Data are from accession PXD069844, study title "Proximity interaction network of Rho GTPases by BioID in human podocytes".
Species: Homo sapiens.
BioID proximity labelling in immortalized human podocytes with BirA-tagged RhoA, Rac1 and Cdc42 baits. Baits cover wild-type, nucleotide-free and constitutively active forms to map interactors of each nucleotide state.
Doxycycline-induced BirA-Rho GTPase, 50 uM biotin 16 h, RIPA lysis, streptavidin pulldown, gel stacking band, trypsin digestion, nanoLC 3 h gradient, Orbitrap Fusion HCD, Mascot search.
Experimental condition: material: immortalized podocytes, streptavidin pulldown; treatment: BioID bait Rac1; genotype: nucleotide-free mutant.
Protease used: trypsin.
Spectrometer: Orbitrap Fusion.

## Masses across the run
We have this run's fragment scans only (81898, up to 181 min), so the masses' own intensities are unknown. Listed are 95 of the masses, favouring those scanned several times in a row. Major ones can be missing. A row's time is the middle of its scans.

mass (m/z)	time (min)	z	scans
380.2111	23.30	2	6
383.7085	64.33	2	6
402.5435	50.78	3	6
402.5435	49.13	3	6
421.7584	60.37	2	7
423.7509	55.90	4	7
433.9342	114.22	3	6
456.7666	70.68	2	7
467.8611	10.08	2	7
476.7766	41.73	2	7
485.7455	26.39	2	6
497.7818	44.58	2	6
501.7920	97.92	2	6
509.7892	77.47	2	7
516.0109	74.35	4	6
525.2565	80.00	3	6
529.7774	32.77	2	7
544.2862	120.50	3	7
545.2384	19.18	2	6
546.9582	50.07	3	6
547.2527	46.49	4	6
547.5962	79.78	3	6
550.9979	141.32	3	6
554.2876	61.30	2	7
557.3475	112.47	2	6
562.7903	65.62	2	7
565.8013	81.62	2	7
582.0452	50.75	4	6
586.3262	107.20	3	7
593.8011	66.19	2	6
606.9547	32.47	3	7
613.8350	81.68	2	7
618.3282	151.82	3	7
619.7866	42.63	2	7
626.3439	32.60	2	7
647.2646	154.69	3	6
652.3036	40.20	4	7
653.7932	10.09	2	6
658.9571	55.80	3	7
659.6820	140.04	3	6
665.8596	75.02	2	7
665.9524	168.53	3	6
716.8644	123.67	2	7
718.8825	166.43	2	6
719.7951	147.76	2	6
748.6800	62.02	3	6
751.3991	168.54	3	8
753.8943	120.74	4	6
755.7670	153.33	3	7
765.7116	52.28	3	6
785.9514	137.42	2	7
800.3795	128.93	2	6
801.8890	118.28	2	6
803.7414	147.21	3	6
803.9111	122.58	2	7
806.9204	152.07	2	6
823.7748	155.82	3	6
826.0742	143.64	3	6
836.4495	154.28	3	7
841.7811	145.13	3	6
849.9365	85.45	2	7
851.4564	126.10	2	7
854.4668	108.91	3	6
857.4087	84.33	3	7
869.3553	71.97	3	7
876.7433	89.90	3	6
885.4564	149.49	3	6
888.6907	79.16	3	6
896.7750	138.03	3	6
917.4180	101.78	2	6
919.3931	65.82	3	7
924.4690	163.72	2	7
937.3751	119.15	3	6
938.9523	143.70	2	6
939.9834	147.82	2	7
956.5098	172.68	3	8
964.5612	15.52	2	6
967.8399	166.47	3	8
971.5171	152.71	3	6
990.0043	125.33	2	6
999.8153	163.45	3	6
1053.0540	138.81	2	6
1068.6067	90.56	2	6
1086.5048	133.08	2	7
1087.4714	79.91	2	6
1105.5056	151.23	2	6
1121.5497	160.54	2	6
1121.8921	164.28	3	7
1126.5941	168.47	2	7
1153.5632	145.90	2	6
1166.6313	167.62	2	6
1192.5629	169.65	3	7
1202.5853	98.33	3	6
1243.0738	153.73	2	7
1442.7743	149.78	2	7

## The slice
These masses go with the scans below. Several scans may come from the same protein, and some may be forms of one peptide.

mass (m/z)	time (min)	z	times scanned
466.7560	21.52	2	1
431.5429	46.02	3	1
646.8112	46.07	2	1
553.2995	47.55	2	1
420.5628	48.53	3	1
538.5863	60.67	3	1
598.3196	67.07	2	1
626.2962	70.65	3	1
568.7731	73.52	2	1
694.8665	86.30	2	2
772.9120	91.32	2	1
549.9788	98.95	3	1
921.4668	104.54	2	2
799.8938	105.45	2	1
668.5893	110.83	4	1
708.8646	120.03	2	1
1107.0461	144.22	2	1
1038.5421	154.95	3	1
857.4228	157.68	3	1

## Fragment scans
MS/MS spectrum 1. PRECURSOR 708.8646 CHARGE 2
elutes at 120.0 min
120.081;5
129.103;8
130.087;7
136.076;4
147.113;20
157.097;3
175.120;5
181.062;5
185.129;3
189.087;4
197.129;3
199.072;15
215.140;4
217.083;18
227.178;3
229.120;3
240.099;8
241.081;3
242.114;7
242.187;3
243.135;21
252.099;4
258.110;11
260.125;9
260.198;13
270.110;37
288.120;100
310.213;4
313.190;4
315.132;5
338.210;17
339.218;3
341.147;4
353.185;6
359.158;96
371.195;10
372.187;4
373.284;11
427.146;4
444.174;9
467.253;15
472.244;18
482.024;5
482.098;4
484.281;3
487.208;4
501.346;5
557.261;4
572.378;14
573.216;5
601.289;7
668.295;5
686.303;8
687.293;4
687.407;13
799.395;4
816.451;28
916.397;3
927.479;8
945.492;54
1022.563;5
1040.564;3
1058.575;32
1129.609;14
Assignments:
147.113 → y1
260.198 → y2
373.284 → y3
501.346 → y4
572.378 → y5
687.407 → y6
816.451 → y7
945.492 → y8
1058.575 → y9
1129.609 → y10
217.083 → b2
288.120 → b3
359.158 → b4
472.244 → b5
601.289 → b6
916.397 → b9
129.103 → y1-H2O
130.087 → y1-NH3
242.187 → y2-H2O
927.479 → y8-H2O
1040.564 → y9-H2O
199.072 → b2-H2O
270.110 → b3-H2O
341.147 → b4-H2O
189.087 → a2
260.125 → a3
185.129 → int AL
215.140 → int LE-CO
227.178 → int IL
243.135 → int LE
313.190 → int AQI
315.132 → int DAQ
444.174 → int EDAQ
487.208 → int LEED
Sequences that fit:
1) (fo)-STAALEEDAQILK | 0.85
From: Rho guanine nucleotide exchange factor 7 (ARHGEF7, Q14155) (or a close relative)

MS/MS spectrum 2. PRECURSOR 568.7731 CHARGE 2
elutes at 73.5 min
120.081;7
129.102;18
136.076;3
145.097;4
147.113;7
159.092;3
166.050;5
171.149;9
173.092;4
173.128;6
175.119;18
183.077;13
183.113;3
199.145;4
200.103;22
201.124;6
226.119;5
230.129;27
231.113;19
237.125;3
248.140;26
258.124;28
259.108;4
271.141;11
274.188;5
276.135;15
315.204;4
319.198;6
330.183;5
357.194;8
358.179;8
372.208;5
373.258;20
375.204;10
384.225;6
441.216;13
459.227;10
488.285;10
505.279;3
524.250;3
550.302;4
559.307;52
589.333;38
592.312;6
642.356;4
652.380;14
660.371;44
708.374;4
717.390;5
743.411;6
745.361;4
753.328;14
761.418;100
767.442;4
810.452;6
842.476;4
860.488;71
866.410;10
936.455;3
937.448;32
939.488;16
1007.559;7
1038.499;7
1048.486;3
Assignments:
147.113 → y1
319.198 → y3
505.279 → y4
592.312 → y5
753.328 → y6
866.410 → y7
937.448 → y8
200.103 → b2
271.141 → b3
384.225 → b4
129.102 → y1-H2O
201.124 → y2-NH3
1048.486 → y9-NH3
524.250 → y9-H2O^2+
183.077 → b2-NH3
159.092 → immonium W
Sequences that fit:
1) AQALC(cm)SWTAK | 0.99
From: Intersectin-2 (ITSN2, Q9NZM3)
Probably co-isolated: QFVTATDVVR, charge 2, m/z 568.31; its peaks: y1 175.119, y2 274.188, b2 276.135, y3 373.258, b3 375.204, y4 488.285, y5 589.333, y6 660.371, y7 761.418, y8 860.488, y9 1007.559

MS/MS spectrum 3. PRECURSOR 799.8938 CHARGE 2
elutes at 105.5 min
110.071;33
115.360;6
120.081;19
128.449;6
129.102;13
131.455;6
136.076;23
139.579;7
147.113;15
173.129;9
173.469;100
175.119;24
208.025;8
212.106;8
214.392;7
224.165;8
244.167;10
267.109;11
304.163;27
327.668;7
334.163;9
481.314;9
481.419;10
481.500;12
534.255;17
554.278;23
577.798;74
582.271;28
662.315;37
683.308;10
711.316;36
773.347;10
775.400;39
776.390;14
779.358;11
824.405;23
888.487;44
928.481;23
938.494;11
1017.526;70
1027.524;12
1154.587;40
Assignments:
175.119 → y1
304.163 → y2
534.255 → y4
662.315 → y5
775.400 → y6
888.487 → y7
1017.526 → y8
1154.587 → y9
577.798 → y9^2+
582.271 → b5
711.316 → b6
824.405 → b7
554.278 → a5
267.109 → int HE
110.071 → immonium H
136.076 → immonium Y
Sequences that fit:
1) (pyro)-QGYIHELIQTEER | 0.99
From: Intersectin-2 (ITSN2, Q9NZM3)

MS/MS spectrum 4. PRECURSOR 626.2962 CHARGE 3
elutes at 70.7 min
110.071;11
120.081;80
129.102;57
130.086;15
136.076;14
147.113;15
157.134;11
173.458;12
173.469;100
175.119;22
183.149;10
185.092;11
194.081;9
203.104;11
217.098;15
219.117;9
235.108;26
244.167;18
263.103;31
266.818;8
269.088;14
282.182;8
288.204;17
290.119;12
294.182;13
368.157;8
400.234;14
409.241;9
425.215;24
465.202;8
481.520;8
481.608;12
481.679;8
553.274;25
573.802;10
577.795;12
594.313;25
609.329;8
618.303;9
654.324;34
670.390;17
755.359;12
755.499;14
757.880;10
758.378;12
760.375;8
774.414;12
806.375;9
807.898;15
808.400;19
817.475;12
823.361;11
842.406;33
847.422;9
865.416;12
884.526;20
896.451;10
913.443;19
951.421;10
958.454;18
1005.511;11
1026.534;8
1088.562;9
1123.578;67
Assignments:
175.119 → y1
425.215 → y3
553.274 → y4
654.324 → y5
755.359 → y6
842.406 → y7
913.443 → y8
1026.534 → y9
1123.578 → y10
807.898 → y14^2+
865.416 → y15^2+
263.103 → b2
465.202 → b4
235.108 → a2
282.182 → int PLA
120.081 → immonium F
136.076 → immonium Y
808.400 → y14^2+ 13C
Sequences that fit:
1) FDTTC(cm)KPLASTTQYSR | 0.99
From: Myoferlin (MYOF, Q9NZM1)

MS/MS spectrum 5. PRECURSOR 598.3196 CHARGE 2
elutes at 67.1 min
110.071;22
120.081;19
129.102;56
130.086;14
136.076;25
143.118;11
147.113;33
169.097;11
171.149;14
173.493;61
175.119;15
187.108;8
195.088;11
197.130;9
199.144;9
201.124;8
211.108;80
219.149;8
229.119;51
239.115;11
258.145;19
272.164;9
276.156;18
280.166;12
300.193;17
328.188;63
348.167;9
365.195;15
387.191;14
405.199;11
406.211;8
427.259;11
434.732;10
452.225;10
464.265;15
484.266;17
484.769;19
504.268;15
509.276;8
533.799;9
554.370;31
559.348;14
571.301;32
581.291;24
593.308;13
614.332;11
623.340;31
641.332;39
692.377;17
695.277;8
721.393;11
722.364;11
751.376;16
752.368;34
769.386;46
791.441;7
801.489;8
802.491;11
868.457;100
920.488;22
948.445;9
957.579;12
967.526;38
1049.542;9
Assignments:
147.113 → y1
276.156 → y2
405.199 → y3
504.268 → y4
641.332 → y5
769.386 → y6
868.457 → y7
434.732 → y7^2+
967.526 → y8
484.266 → y8^2+
533.799 → y9^2+
229.119 → b2
328.188 → b3
427.259 → b4
692.377 → b6
791.441 → b7
920.488 → b8
1049.542 → b9
129.102 → y1-H2O
130.086 → y1-NH3
258.145 → y2-H2O
387.191 → y3-H2O
751.376 → y6-H2O
752.368 → y6-NH3
211.108 → b2-H2O
201.124 → a2
300.193 → a3
171.149 → int VV-CO
199.144 → int VV
365.195 → int VQH
464.265 → int VVQH
110.071 → immonium H
484.769 → y8^2+ 13C
Sequences that fit:
1) (ac)-SVVVQHVEEK | 0.99
From: Coiled-coil domain-containing protein 71 (CCDC71, Q8IV32)

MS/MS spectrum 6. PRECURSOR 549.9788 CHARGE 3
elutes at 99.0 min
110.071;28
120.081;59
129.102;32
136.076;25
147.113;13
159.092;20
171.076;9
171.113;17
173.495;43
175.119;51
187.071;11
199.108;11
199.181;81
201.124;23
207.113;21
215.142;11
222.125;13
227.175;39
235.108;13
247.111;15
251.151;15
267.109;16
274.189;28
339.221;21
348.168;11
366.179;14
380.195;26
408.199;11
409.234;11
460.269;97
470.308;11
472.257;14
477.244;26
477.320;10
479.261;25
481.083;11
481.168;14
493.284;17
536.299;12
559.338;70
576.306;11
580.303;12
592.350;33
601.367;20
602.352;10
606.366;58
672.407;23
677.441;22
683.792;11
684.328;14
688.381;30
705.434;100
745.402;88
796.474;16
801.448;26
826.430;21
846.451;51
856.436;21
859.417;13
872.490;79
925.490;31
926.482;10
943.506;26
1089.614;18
Assignments:
175.119 → y1
274.189 → y2
460.269 → y3
559.338 → y4
688.381 → y5
745.402 → y6
846.451 → y7
943.506 → y8
472.257 → y8^2+
227.175 → b2
477.320 → b4
606.366 → b5
705.434 → b6
222.125 → y3-NH3^2+
925.490 → y8-H2O
926.482 → y8-NH3
536.299 → b10-H2O^2+
199.181 → a2
677.441 → a6
171.113 → int PT-CO
187.071 → int GE
199.108 → int PT
251.151 → int LH
267.109 → int HE
348.168 → int HEV-H2O
366.179 → int HEV
380.195 → int LHE
479.261 → int LHEV
110.071 → immonium H
159.092 → immonium W
Sequences that fit:
1) LLLHEVPTGEVWVR | 0.99
From: Intersectin-2 (ITSN2, Q9NZM3)

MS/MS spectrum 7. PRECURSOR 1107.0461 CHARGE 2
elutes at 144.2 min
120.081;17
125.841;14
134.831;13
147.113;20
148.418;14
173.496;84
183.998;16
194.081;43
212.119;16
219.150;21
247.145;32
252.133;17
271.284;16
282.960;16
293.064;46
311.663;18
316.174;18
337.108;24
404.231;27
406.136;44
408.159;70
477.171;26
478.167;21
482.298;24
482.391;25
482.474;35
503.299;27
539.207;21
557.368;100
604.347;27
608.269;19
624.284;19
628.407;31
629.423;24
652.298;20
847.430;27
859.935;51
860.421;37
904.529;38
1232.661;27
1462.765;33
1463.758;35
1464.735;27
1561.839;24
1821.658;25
Assignments:
147.113 → y1
557.368 → y5
628.407 → y6
904.529 → y8
1232.661 → y11
1462.765 → y13
1561.839 → y14
247.145 → b2
408.159 → b3
539.207 → b4
652.298 → b5
219.150 → a2
120.081 → immonium F
1463.758 → y13 13C
Sequences that fit:
1) FVC(cm)MLVTEDNVFEAPTIVK | 0.99
From: CD166 antigen (ALCAM, Q13740)

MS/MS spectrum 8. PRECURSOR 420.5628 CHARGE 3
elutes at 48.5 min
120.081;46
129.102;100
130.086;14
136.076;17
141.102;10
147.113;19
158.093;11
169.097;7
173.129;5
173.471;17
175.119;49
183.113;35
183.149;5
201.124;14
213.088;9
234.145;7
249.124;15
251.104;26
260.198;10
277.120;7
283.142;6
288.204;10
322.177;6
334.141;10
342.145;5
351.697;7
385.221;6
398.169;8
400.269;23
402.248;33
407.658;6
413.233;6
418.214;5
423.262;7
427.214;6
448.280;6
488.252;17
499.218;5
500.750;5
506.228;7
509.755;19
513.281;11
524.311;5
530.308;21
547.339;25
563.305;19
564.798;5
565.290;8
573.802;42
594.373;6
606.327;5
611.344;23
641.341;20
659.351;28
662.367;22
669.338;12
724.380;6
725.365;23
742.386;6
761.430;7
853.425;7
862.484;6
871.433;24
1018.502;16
Assignments: no assignments
Sequences that fit: unassigned

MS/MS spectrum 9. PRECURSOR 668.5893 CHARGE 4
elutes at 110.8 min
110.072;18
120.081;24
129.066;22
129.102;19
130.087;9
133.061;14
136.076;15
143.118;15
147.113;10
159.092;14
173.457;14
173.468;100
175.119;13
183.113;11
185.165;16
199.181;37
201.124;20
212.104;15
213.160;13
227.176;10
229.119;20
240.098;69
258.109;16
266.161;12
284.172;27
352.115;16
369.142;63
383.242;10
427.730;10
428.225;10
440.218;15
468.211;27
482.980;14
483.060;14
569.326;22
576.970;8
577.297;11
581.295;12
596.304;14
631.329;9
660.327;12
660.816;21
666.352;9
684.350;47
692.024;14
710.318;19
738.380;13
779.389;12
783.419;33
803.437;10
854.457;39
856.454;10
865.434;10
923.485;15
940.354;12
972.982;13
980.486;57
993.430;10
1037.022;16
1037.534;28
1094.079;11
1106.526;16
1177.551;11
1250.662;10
Assignments:
147.113 → y1
284.172 → y2
383.242 → y3
569.326 → y4
684.350 → y5
783.419 → y6
854.457 → y7
427.730 → y7^2+
577.297 → y10^2+
1250.662 → y11
980.486 → y17^2+
1037.022 → y18^2+
258.109 → b2
129.102 → y1-H2O
130.087 → y1-NH3
266.161 → y2-H2O
240.098 → b2-H2O
369.142 → b3-H2O
468.211 → b4-H2O
581.295 → b5-H2O
185.165 → int VL-CO
199.181 → int LI-CO
201.124 → int EV-CO
213.160 → int VL
227.176 → int LI
229.119 → int EV
110.072 → immonium H
159.092 → immonium W
Sequences that fit:
1) EQEVLIDEQLHSPEGLAVDWVHK | 0.99
From: Low-density lipoprotein receptor-related protein 8 (LRP8, Q14114)

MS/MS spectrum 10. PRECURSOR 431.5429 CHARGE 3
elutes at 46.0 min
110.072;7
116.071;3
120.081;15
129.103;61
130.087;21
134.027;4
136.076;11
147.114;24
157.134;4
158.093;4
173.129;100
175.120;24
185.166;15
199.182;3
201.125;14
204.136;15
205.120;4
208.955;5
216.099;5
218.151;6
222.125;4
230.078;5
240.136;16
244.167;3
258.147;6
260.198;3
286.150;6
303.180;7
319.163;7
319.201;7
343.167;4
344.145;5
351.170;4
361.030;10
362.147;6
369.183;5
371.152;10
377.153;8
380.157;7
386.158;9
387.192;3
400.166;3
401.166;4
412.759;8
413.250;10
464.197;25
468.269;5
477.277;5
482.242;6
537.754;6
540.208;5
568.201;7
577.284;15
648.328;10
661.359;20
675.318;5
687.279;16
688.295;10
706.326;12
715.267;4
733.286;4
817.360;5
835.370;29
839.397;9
Assignments:
175.120 → y1
303.180 → y2
464.197 → y3
577.284 → y4
706.326 → y5
835.370 → y6
482.242 → y7^2+
201.125 → b2
158.093 → y1-NH3
286.150 → y2-NH3
817.360 → y6-H2O
537.754 → y8-H2O^2+
173.129 → a2
369.183 → int EKE-H2O
387.192 → int EKE
Sequences that fit:
1) SLEKEELC(cm)QR | 0.99
From: Intersectin-2 (ITSN2, Q9NZM3)

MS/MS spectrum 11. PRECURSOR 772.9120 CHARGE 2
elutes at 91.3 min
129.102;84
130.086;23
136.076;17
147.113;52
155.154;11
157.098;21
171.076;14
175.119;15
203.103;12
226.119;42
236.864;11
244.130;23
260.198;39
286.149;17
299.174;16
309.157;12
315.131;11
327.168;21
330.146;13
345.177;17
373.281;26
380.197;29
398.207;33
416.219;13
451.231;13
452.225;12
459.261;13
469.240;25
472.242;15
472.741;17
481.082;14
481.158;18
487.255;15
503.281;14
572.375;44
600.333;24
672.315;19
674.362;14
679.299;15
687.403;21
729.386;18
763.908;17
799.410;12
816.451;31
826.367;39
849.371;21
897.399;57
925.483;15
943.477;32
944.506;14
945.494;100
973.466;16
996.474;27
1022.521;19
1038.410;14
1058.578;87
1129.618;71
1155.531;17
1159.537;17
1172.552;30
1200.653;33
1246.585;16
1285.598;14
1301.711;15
Against scan 1, this peptide measures about 128.09 Da heavier. Shared peaks include that scan's y2, y3, y5, y6, y7, y8, y9 and y10. Shifted by that mass: scan 1's b2 to 345.177 (b3 here), b3 to 416.219 (b4 here), b4 to 487.255 (b5 here), b5 to 600.333 (b6 here), b6 to 729.386 (b7 here).
Assignments:
147.113 → y1
260.198 → y2
373.281 → y3
572.375 → y5
687.403 → y6
816.451 → y7
945.494 → y8
1058.578 → y9
1129.618 → y10
1200.653 → y11
1301.711 → y12
157.098 → b1
244.130 → b2
345.177 → b3
416.219 → b4
487.255 → b5
600.333 → b6
729.386 → b7
973.466 → b9
1172.552 → b11
130.086 → y1-NH3
799.410 → y7-NH3
226.119 → b2-H2O
327.168 → b3-H2O
398.207 → b4-H2O
469.240 → b5-H2O
1155.531 → b11-NH3
129.102 → a1
459.261 → a5
763.908 → precursor-H2O^2+
315.131 → int DAQ
Sequences that fit:
1) (fo)-KSTAALEEDAQILK | 0.85
From: Rho guanine nucleotide exchange factor 7 (ARHGEF7, Q14155) (or a close relative)

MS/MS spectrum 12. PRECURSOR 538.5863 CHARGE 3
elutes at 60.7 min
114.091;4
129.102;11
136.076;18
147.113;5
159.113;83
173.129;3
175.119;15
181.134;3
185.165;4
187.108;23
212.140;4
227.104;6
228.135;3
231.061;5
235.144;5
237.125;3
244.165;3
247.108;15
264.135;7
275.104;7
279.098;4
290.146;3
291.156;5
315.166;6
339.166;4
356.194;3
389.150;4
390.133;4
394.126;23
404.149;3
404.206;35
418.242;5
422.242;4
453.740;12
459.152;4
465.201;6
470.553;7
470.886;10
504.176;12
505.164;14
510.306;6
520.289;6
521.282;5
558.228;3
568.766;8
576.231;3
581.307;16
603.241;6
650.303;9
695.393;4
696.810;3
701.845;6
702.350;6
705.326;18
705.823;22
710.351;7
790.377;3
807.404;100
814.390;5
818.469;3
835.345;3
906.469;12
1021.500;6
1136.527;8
Assignments:
175.119 → y1
290.146 → y2
418.242 → y3
581.307 → y4
291.156 → y4^2+
710.351 → y5
807.404 → y6
404.206 → y6^2+
906.469 → y7
453.740 → y7^2+
1021.500 → y8
1136.527 → y9
568.766 → y9^2+
650.303 → y10^2+
187.108 → b2
315.166 → b3
790.377 → y6-NH3
705.326 → y11-H2O^2+
705.823 → y11-NH3^2+
576.231 → b5-NH3
159.113 → a2
227.104 → int PE
228.135 → int VQ
231.061 → int DD
279.098 → int YD
394.126 → int YDD
136.076 → immonium Y
Sequences that fit:
1) SVQYDDVPEYKDR | 0.99
From: CD166 antigen (ALCAM, Q13740)

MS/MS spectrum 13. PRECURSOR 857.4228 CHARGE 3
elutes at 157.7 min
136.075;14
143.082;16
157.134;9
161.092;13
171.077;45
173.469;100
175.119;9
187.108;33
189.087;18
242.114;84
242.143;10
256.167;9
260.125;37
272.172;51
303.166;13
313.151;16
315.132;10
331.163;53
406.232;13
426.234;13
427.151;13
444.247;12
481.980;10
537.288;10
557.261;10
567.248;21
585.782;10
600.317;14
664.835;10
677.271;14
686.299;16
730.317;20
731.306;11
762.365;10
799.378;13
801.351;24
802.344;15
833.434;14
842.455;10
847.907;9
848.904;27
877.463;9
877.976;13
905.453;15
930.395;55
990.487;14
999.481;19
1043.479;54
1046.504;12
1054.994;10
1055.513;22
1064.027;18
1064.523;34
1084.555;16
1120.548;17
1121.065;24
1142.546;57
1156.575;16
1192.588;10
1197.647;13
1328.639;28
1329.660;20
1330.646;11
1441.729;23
Assignments:
406.232 → y4
567.248 → y5
730.317 → y6
801.351 → y7
930.395 → y8
1043.479 → y9
1142.546 → y10
1328.639 → y11
664.835 → y11^2+
1441.729 → y12
877.463 → y15^2+
999.481 → y17^2+
1064.027 → y18^2+
1120.548 → y19^2+
189.087 → b2
260.125 → b3
331.163 → b4
444.247 → b5
833.434 → y14-NH3^2+
990.487 → y17-H2O^2+
1055.513 → y18-NH3^2+
171.077 → b2-H2O
242.114 → b3-H2O
313.151 → b4-H2O
426.234 → b5-H2O
161.092 → a2
303.166 → a4
143.082 → int AA
256.167 → int AAL
315.132 → int DAQ
136.075 → immonium Y
1064.523 → y18^2+ 13C
Sequences that fit:
1) STAALEEDAQILK(cm)VIEAYC(cm)TSAK | 0.75
From: Rho guanine nucleotide exchange factor 7 (ARHGEF7, Q14155), if the peptide is right

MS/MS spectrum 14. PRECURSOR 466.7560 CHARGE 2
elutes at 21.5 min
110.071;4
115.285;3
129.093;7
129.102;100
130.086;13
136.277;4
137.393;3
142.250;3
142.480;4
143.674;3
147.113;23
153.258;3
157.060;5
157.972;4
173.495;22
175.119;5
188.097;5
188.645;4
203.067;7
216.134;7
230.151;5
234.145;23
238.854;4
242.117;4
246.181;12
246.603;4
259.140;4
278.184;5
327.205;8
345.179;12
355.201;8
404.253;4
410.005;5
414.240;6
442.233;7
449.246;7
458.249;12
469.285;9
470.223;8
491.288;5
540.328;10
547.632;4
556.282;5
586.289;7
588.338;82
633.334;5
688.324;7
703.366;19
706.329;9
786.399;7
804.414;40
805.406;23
Assignments:
147.113 → y1
234.145 → y2
404.253 → y4
491.288 → y5
588.338 → y6
703.366 → y7
804.414 → y8
230.151 → b2
345.179 → b3
442.233 → b4
586.289 → b6
786.399 → b8
129.102 → y1-H2O
130.086 → y1-NH3
216.134 → y2-H2O
414.240 → a4
458.249 → precursor-NH3^2+
355.201 → int PSGL
Sequences that fit:
1) KTDPSGLSK | 0.99
From: CD166 antigen (ALCAM, Q13740)

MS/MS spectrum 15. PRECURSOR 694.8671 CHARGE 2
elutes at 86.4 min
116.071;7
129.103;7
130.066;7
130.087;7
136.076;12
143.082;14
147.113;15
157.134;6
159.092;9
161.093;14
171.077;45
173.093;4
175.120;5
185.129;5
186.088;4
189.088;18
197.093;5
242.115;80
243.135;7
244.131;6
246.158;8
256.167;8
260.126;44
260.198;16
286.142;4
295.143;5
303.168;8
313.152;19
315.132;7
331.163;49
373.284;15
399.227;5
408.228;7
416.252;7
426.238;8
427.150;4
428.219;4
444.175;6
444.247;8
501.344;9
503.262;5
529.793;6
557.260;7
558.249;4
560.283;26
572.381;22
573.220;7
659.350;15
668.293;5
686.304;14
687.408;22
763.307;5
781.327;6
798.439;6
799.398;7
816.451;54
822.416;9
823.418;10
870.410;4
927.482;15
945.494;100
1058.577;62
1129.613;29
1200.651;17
Against scan 1, this peptide measures about 27.99 Da lighter. Recurring here: that scan's y3, y4, y5, y6, y7, y8, y9 and y10. Shifted by that mass: that scan's b2 to 189.088, b3 to 260.126, b4 to 331.163, b5 to 444.247.
Assignments:
147.113 → y1
260.198 → y2
373.284 → y3
501.344 → y4
572.381 → y5
687.408 → y6
816.451 → y7
945.494 → y8
1058.577 → y9
529.793 → y9^2+
1129.613 → y10
1200.651 → y11
189.088 → b2
260.126 → b3
331.163 → b4
444.247 → b5
129.103 → y1-H2O
130.087 → y1-NH3
798.439 → y7-H2O
927.482 → y8-H2O
171.077 → b2-H2O
242.115 → b3-H2O
313.152 → b4-H2O
426.238 → b5-H2O
161.093 → a2
303.168 → a4
416.252 → a5
143.082 → int AA
157.134 → int AL-CO
173.093 → int TA
185.129 → int AL
243.135 → int LE
244.131 → int TAA
256.167 → int AAL
315.132 → int DAQ
428.219 → int DAQI
444.175 → int EDAQ
Sequences that fit:
1) STAALEEDAQILK | 0.99
From: Rho guanine nucleotide exchange factor 7 (ARHGEF7, Q14155) (or a close relative)

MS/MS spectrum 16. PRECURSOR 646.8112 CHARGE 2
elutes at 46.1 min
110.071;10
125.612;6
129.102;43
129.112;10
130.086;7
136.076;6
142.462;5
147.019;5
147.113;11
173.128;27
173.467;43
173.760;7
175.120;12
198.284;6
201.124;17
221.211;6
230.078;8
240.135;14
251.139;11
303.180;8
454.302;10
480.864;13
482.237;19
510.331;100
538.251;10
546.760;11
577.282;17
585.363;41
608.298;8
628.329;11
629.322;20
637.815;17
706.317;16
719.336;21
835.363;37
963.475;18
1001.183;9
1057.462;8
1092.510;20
Same neutral mass as scan 10, in a different charge state and at about the same time. The peaks in common include scan 10's b2, y1, y2, y4, y5, y6 and y7^2+.
Assignments:
175.120 → y1
303.180 → y2
577.282 → y4
706.317 → y5
835.363 → y6
963.475 → y7
482.237 → y7^2+
1092.510 → y8
546.760 → y8^2+
201.124 → b2
538.251 → y8-NH3^2+
173.128 → a2
637.815 → precursor-H2O^2+
Sequences that fit:
1) SLEKEELC(cm)QR | 0.99
From: Intersectin-2 (ITSN2, Q9NZM3)

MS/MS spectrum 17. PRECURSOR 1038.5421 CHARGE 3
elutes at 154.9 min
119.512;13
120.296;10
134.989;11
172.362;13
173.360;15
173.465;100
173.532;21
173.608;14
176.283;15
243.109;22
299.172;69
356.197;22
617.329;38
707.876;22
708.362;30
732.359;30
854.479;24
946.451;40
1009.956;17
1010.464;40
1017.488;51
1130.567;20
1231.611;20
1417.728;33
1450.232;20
Assignments:
617.329 → y6
732.359 → y7
946.451 → y9
1017.488 → y10
1130.567 → y11
1231.611 → y12
299.172 → b3
854.479 → b8
Sequences that fit:
1) NALLQSNLSQTQLATIWTLADVDGDGQLK | 0.90
From: Intersectin-2 (ITSN2, Q9NZM3)

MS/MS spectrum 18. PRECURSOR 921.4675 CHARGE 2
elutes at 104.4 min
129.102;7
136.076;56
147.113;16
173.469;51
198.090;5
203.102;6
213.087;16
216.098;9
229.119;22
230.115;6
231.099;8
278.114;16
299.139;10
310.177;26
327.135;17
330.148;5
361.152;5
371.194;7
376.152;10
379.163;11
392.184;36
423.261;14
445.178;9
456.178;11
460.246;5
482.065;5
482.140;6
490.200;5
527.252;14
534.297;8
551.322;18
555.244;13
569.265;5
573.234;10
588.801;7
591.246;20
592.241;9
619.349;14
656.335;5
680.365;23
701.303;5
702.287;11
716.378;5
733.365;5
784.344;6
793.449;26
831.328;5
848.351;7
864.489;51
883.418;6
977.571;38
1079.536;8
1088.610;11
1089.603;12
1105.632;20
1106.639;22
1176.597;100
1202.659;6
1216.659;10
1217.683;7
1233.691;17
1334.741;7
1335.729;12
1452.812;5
Assignments:
147.113 → y1
310.177 → y2
423.261 → y3
551.322 → y4
680.365 → y5
793.449 → y6
864.489 → y7
977.571 → y8
1105.632 → y9
1233.691 → y10
1334.741 → y11
231.099 → b2
129.102 → y1-H2O
534.297 → y4-NH3
1088.610 → y9-NH3
1216.659 → y10-NH3
716.378 → y12-NH3^2+
213.087 → b2-H2O
376.152 → b3-H2O
490.200 → b4-H2O
591.246 → b5-H2O
848.351 → b7-NH3
203.102 → a2
198.090 → int NT-H2O
216.098 → int NT
230.115 → int TQ
278.114 → int YN
361.152 → int TYN-H2O
371.194 → int LEQ
379.163 → int TYN
136.076 → immonium Y
1106.639 → y9 13C
Sequences that fit:
1) ETYNTQQLALEQLYK | 0.99
From: Intersectin-2 (ITSN2, Q9NZM3)
Probably co-isolated: VEYYIPGSTTNPEVFK, charge 2, m/z 922.46; its peaks: b2 229.119, b3 392.184, b4 555.244, y5 619.349, y10 1079.536, y11 1176.597

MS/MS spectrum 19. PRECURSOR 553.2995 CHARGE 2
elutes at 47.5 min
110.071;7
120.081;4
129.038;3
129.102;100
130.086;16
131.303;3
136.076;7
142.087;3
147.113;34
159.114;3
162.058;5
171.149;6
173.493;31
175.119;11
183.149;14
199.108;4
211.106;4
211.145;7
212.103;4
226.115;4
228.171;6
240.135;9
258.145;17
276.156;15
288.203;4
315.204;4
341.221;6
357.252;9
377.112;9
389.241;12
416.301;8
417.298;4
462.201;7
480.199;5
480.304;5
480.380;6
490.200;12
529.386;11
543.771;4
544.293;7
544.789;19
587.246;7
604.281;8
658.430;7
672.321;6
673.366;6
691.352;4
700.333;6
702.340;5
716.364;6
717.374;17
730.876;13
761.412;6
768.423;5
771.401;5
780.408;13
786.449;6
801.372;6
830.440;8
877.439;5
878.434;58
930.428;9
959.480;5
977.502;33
Assignments:
147.113 → y1
276.156 → y2
389.241 → y3
878.434 → y7
977.502 → y8
228.171 → b2
604.281 → b5
717.374 → b6
830.440 → b7
959.480 → b8
129.102 → y1-H2O
130.086 → y1-NH3
258.145 → y2-H2O
211.145 → b2-NH3
587.246 → b5-NH3
700.333 → b6-NH3
544.293 → precursor-H2O^2+
544.789 → precursor-NH3^2+
341.221 → int NII
377.112 → int C(cm)TN
490.200 → int C(cm)TNI
Sequences that fit:
1) KVC(cm)TNIIEK | 0.99
From: Myoferlin (MYOF, Q9NZM1)

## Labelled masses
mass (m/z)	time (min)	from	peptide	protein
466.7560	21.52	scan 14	KTDPSGLSK	ALCAM
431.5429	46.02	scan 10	SLEKEELC(cm)QR	ITSN2
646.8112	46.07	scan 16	SLEKEELC(cm)QR	ITSN2
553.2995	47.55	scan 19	KVC(cm)TNIIEK	MYOF
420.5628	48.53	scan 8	no label	-
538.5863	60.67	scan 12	SVQYDDVPEYKDR	ALCAM
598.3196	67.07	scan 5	(ac)-SVVVQHVEEK	CCDC71
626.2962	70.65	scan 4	FDTTC(cm)KPLASTTQYSR	MYOF
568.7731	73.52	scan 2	AQALC(cm)SWTAK	ITSN2
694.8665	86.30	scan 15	STAALEEDAQILK	ARHGEF7 (or a close relative)
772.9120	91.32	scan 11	(fo)-KSTAALEEDAQILK	ARHGEF7 (or a close relative)
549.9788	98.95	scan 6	LLLHEVPTGEVWVR	ITSN2
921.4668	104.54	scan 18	ETYNTQQLALEQLYK	ITSN2
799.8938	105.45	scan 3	(pyro)-QGYIHELIQTEER	ITSN2
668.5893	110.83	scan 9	EQEVLIDEQLHSPEGLAVDWVHK	LRP8
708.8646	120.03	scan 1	(fo)-STAALEEDAQILK	ARHGEF7 (or a close relative)
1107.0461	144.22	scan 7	FVC(cm)MLVTEDNVFEAPTIVK	ALCAM
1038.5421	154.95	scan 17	NALLQSNLSQTQLATIWTLADVDGDGQLK	ITSN2
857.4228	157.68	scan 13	STAALEEDAQILK(cm)VIEAYC(cm)TSAK (uncertain)	ARHGEF7, if the peptide is right

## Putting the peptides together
- Scans 1, 11 and 15: 2 peptides of Rho guanine nucleotide exchange factor 7 (ARHGEF7, Q14155). These scans cover residues 702-715 of its 803 residues. Each could also come from a close relative. Scan 13 may belong here too.
- Scans 2, 3, 6, 10, 16, 17 and 18: 6 peptides of Intersectin-2 (ITSN2, Q9NZM3). These scans cover residues 270-298, 585-594, 652-666, 903-912, 1211-1223 and 1672-1685 of its 1697 residues.
- Scans 4 and 19: 2 peptides of Myoferlin (MYOF, Q9NZM1). These scans cover residues 407-415 and 606-621 of its 2061 residues.
- Scans 7, 12 and 14: 3 peptides of CD166 antigen (ALCAM, Q13740). These scans cover residues 77-89, 111-129 and 423-431 of its 583 residues.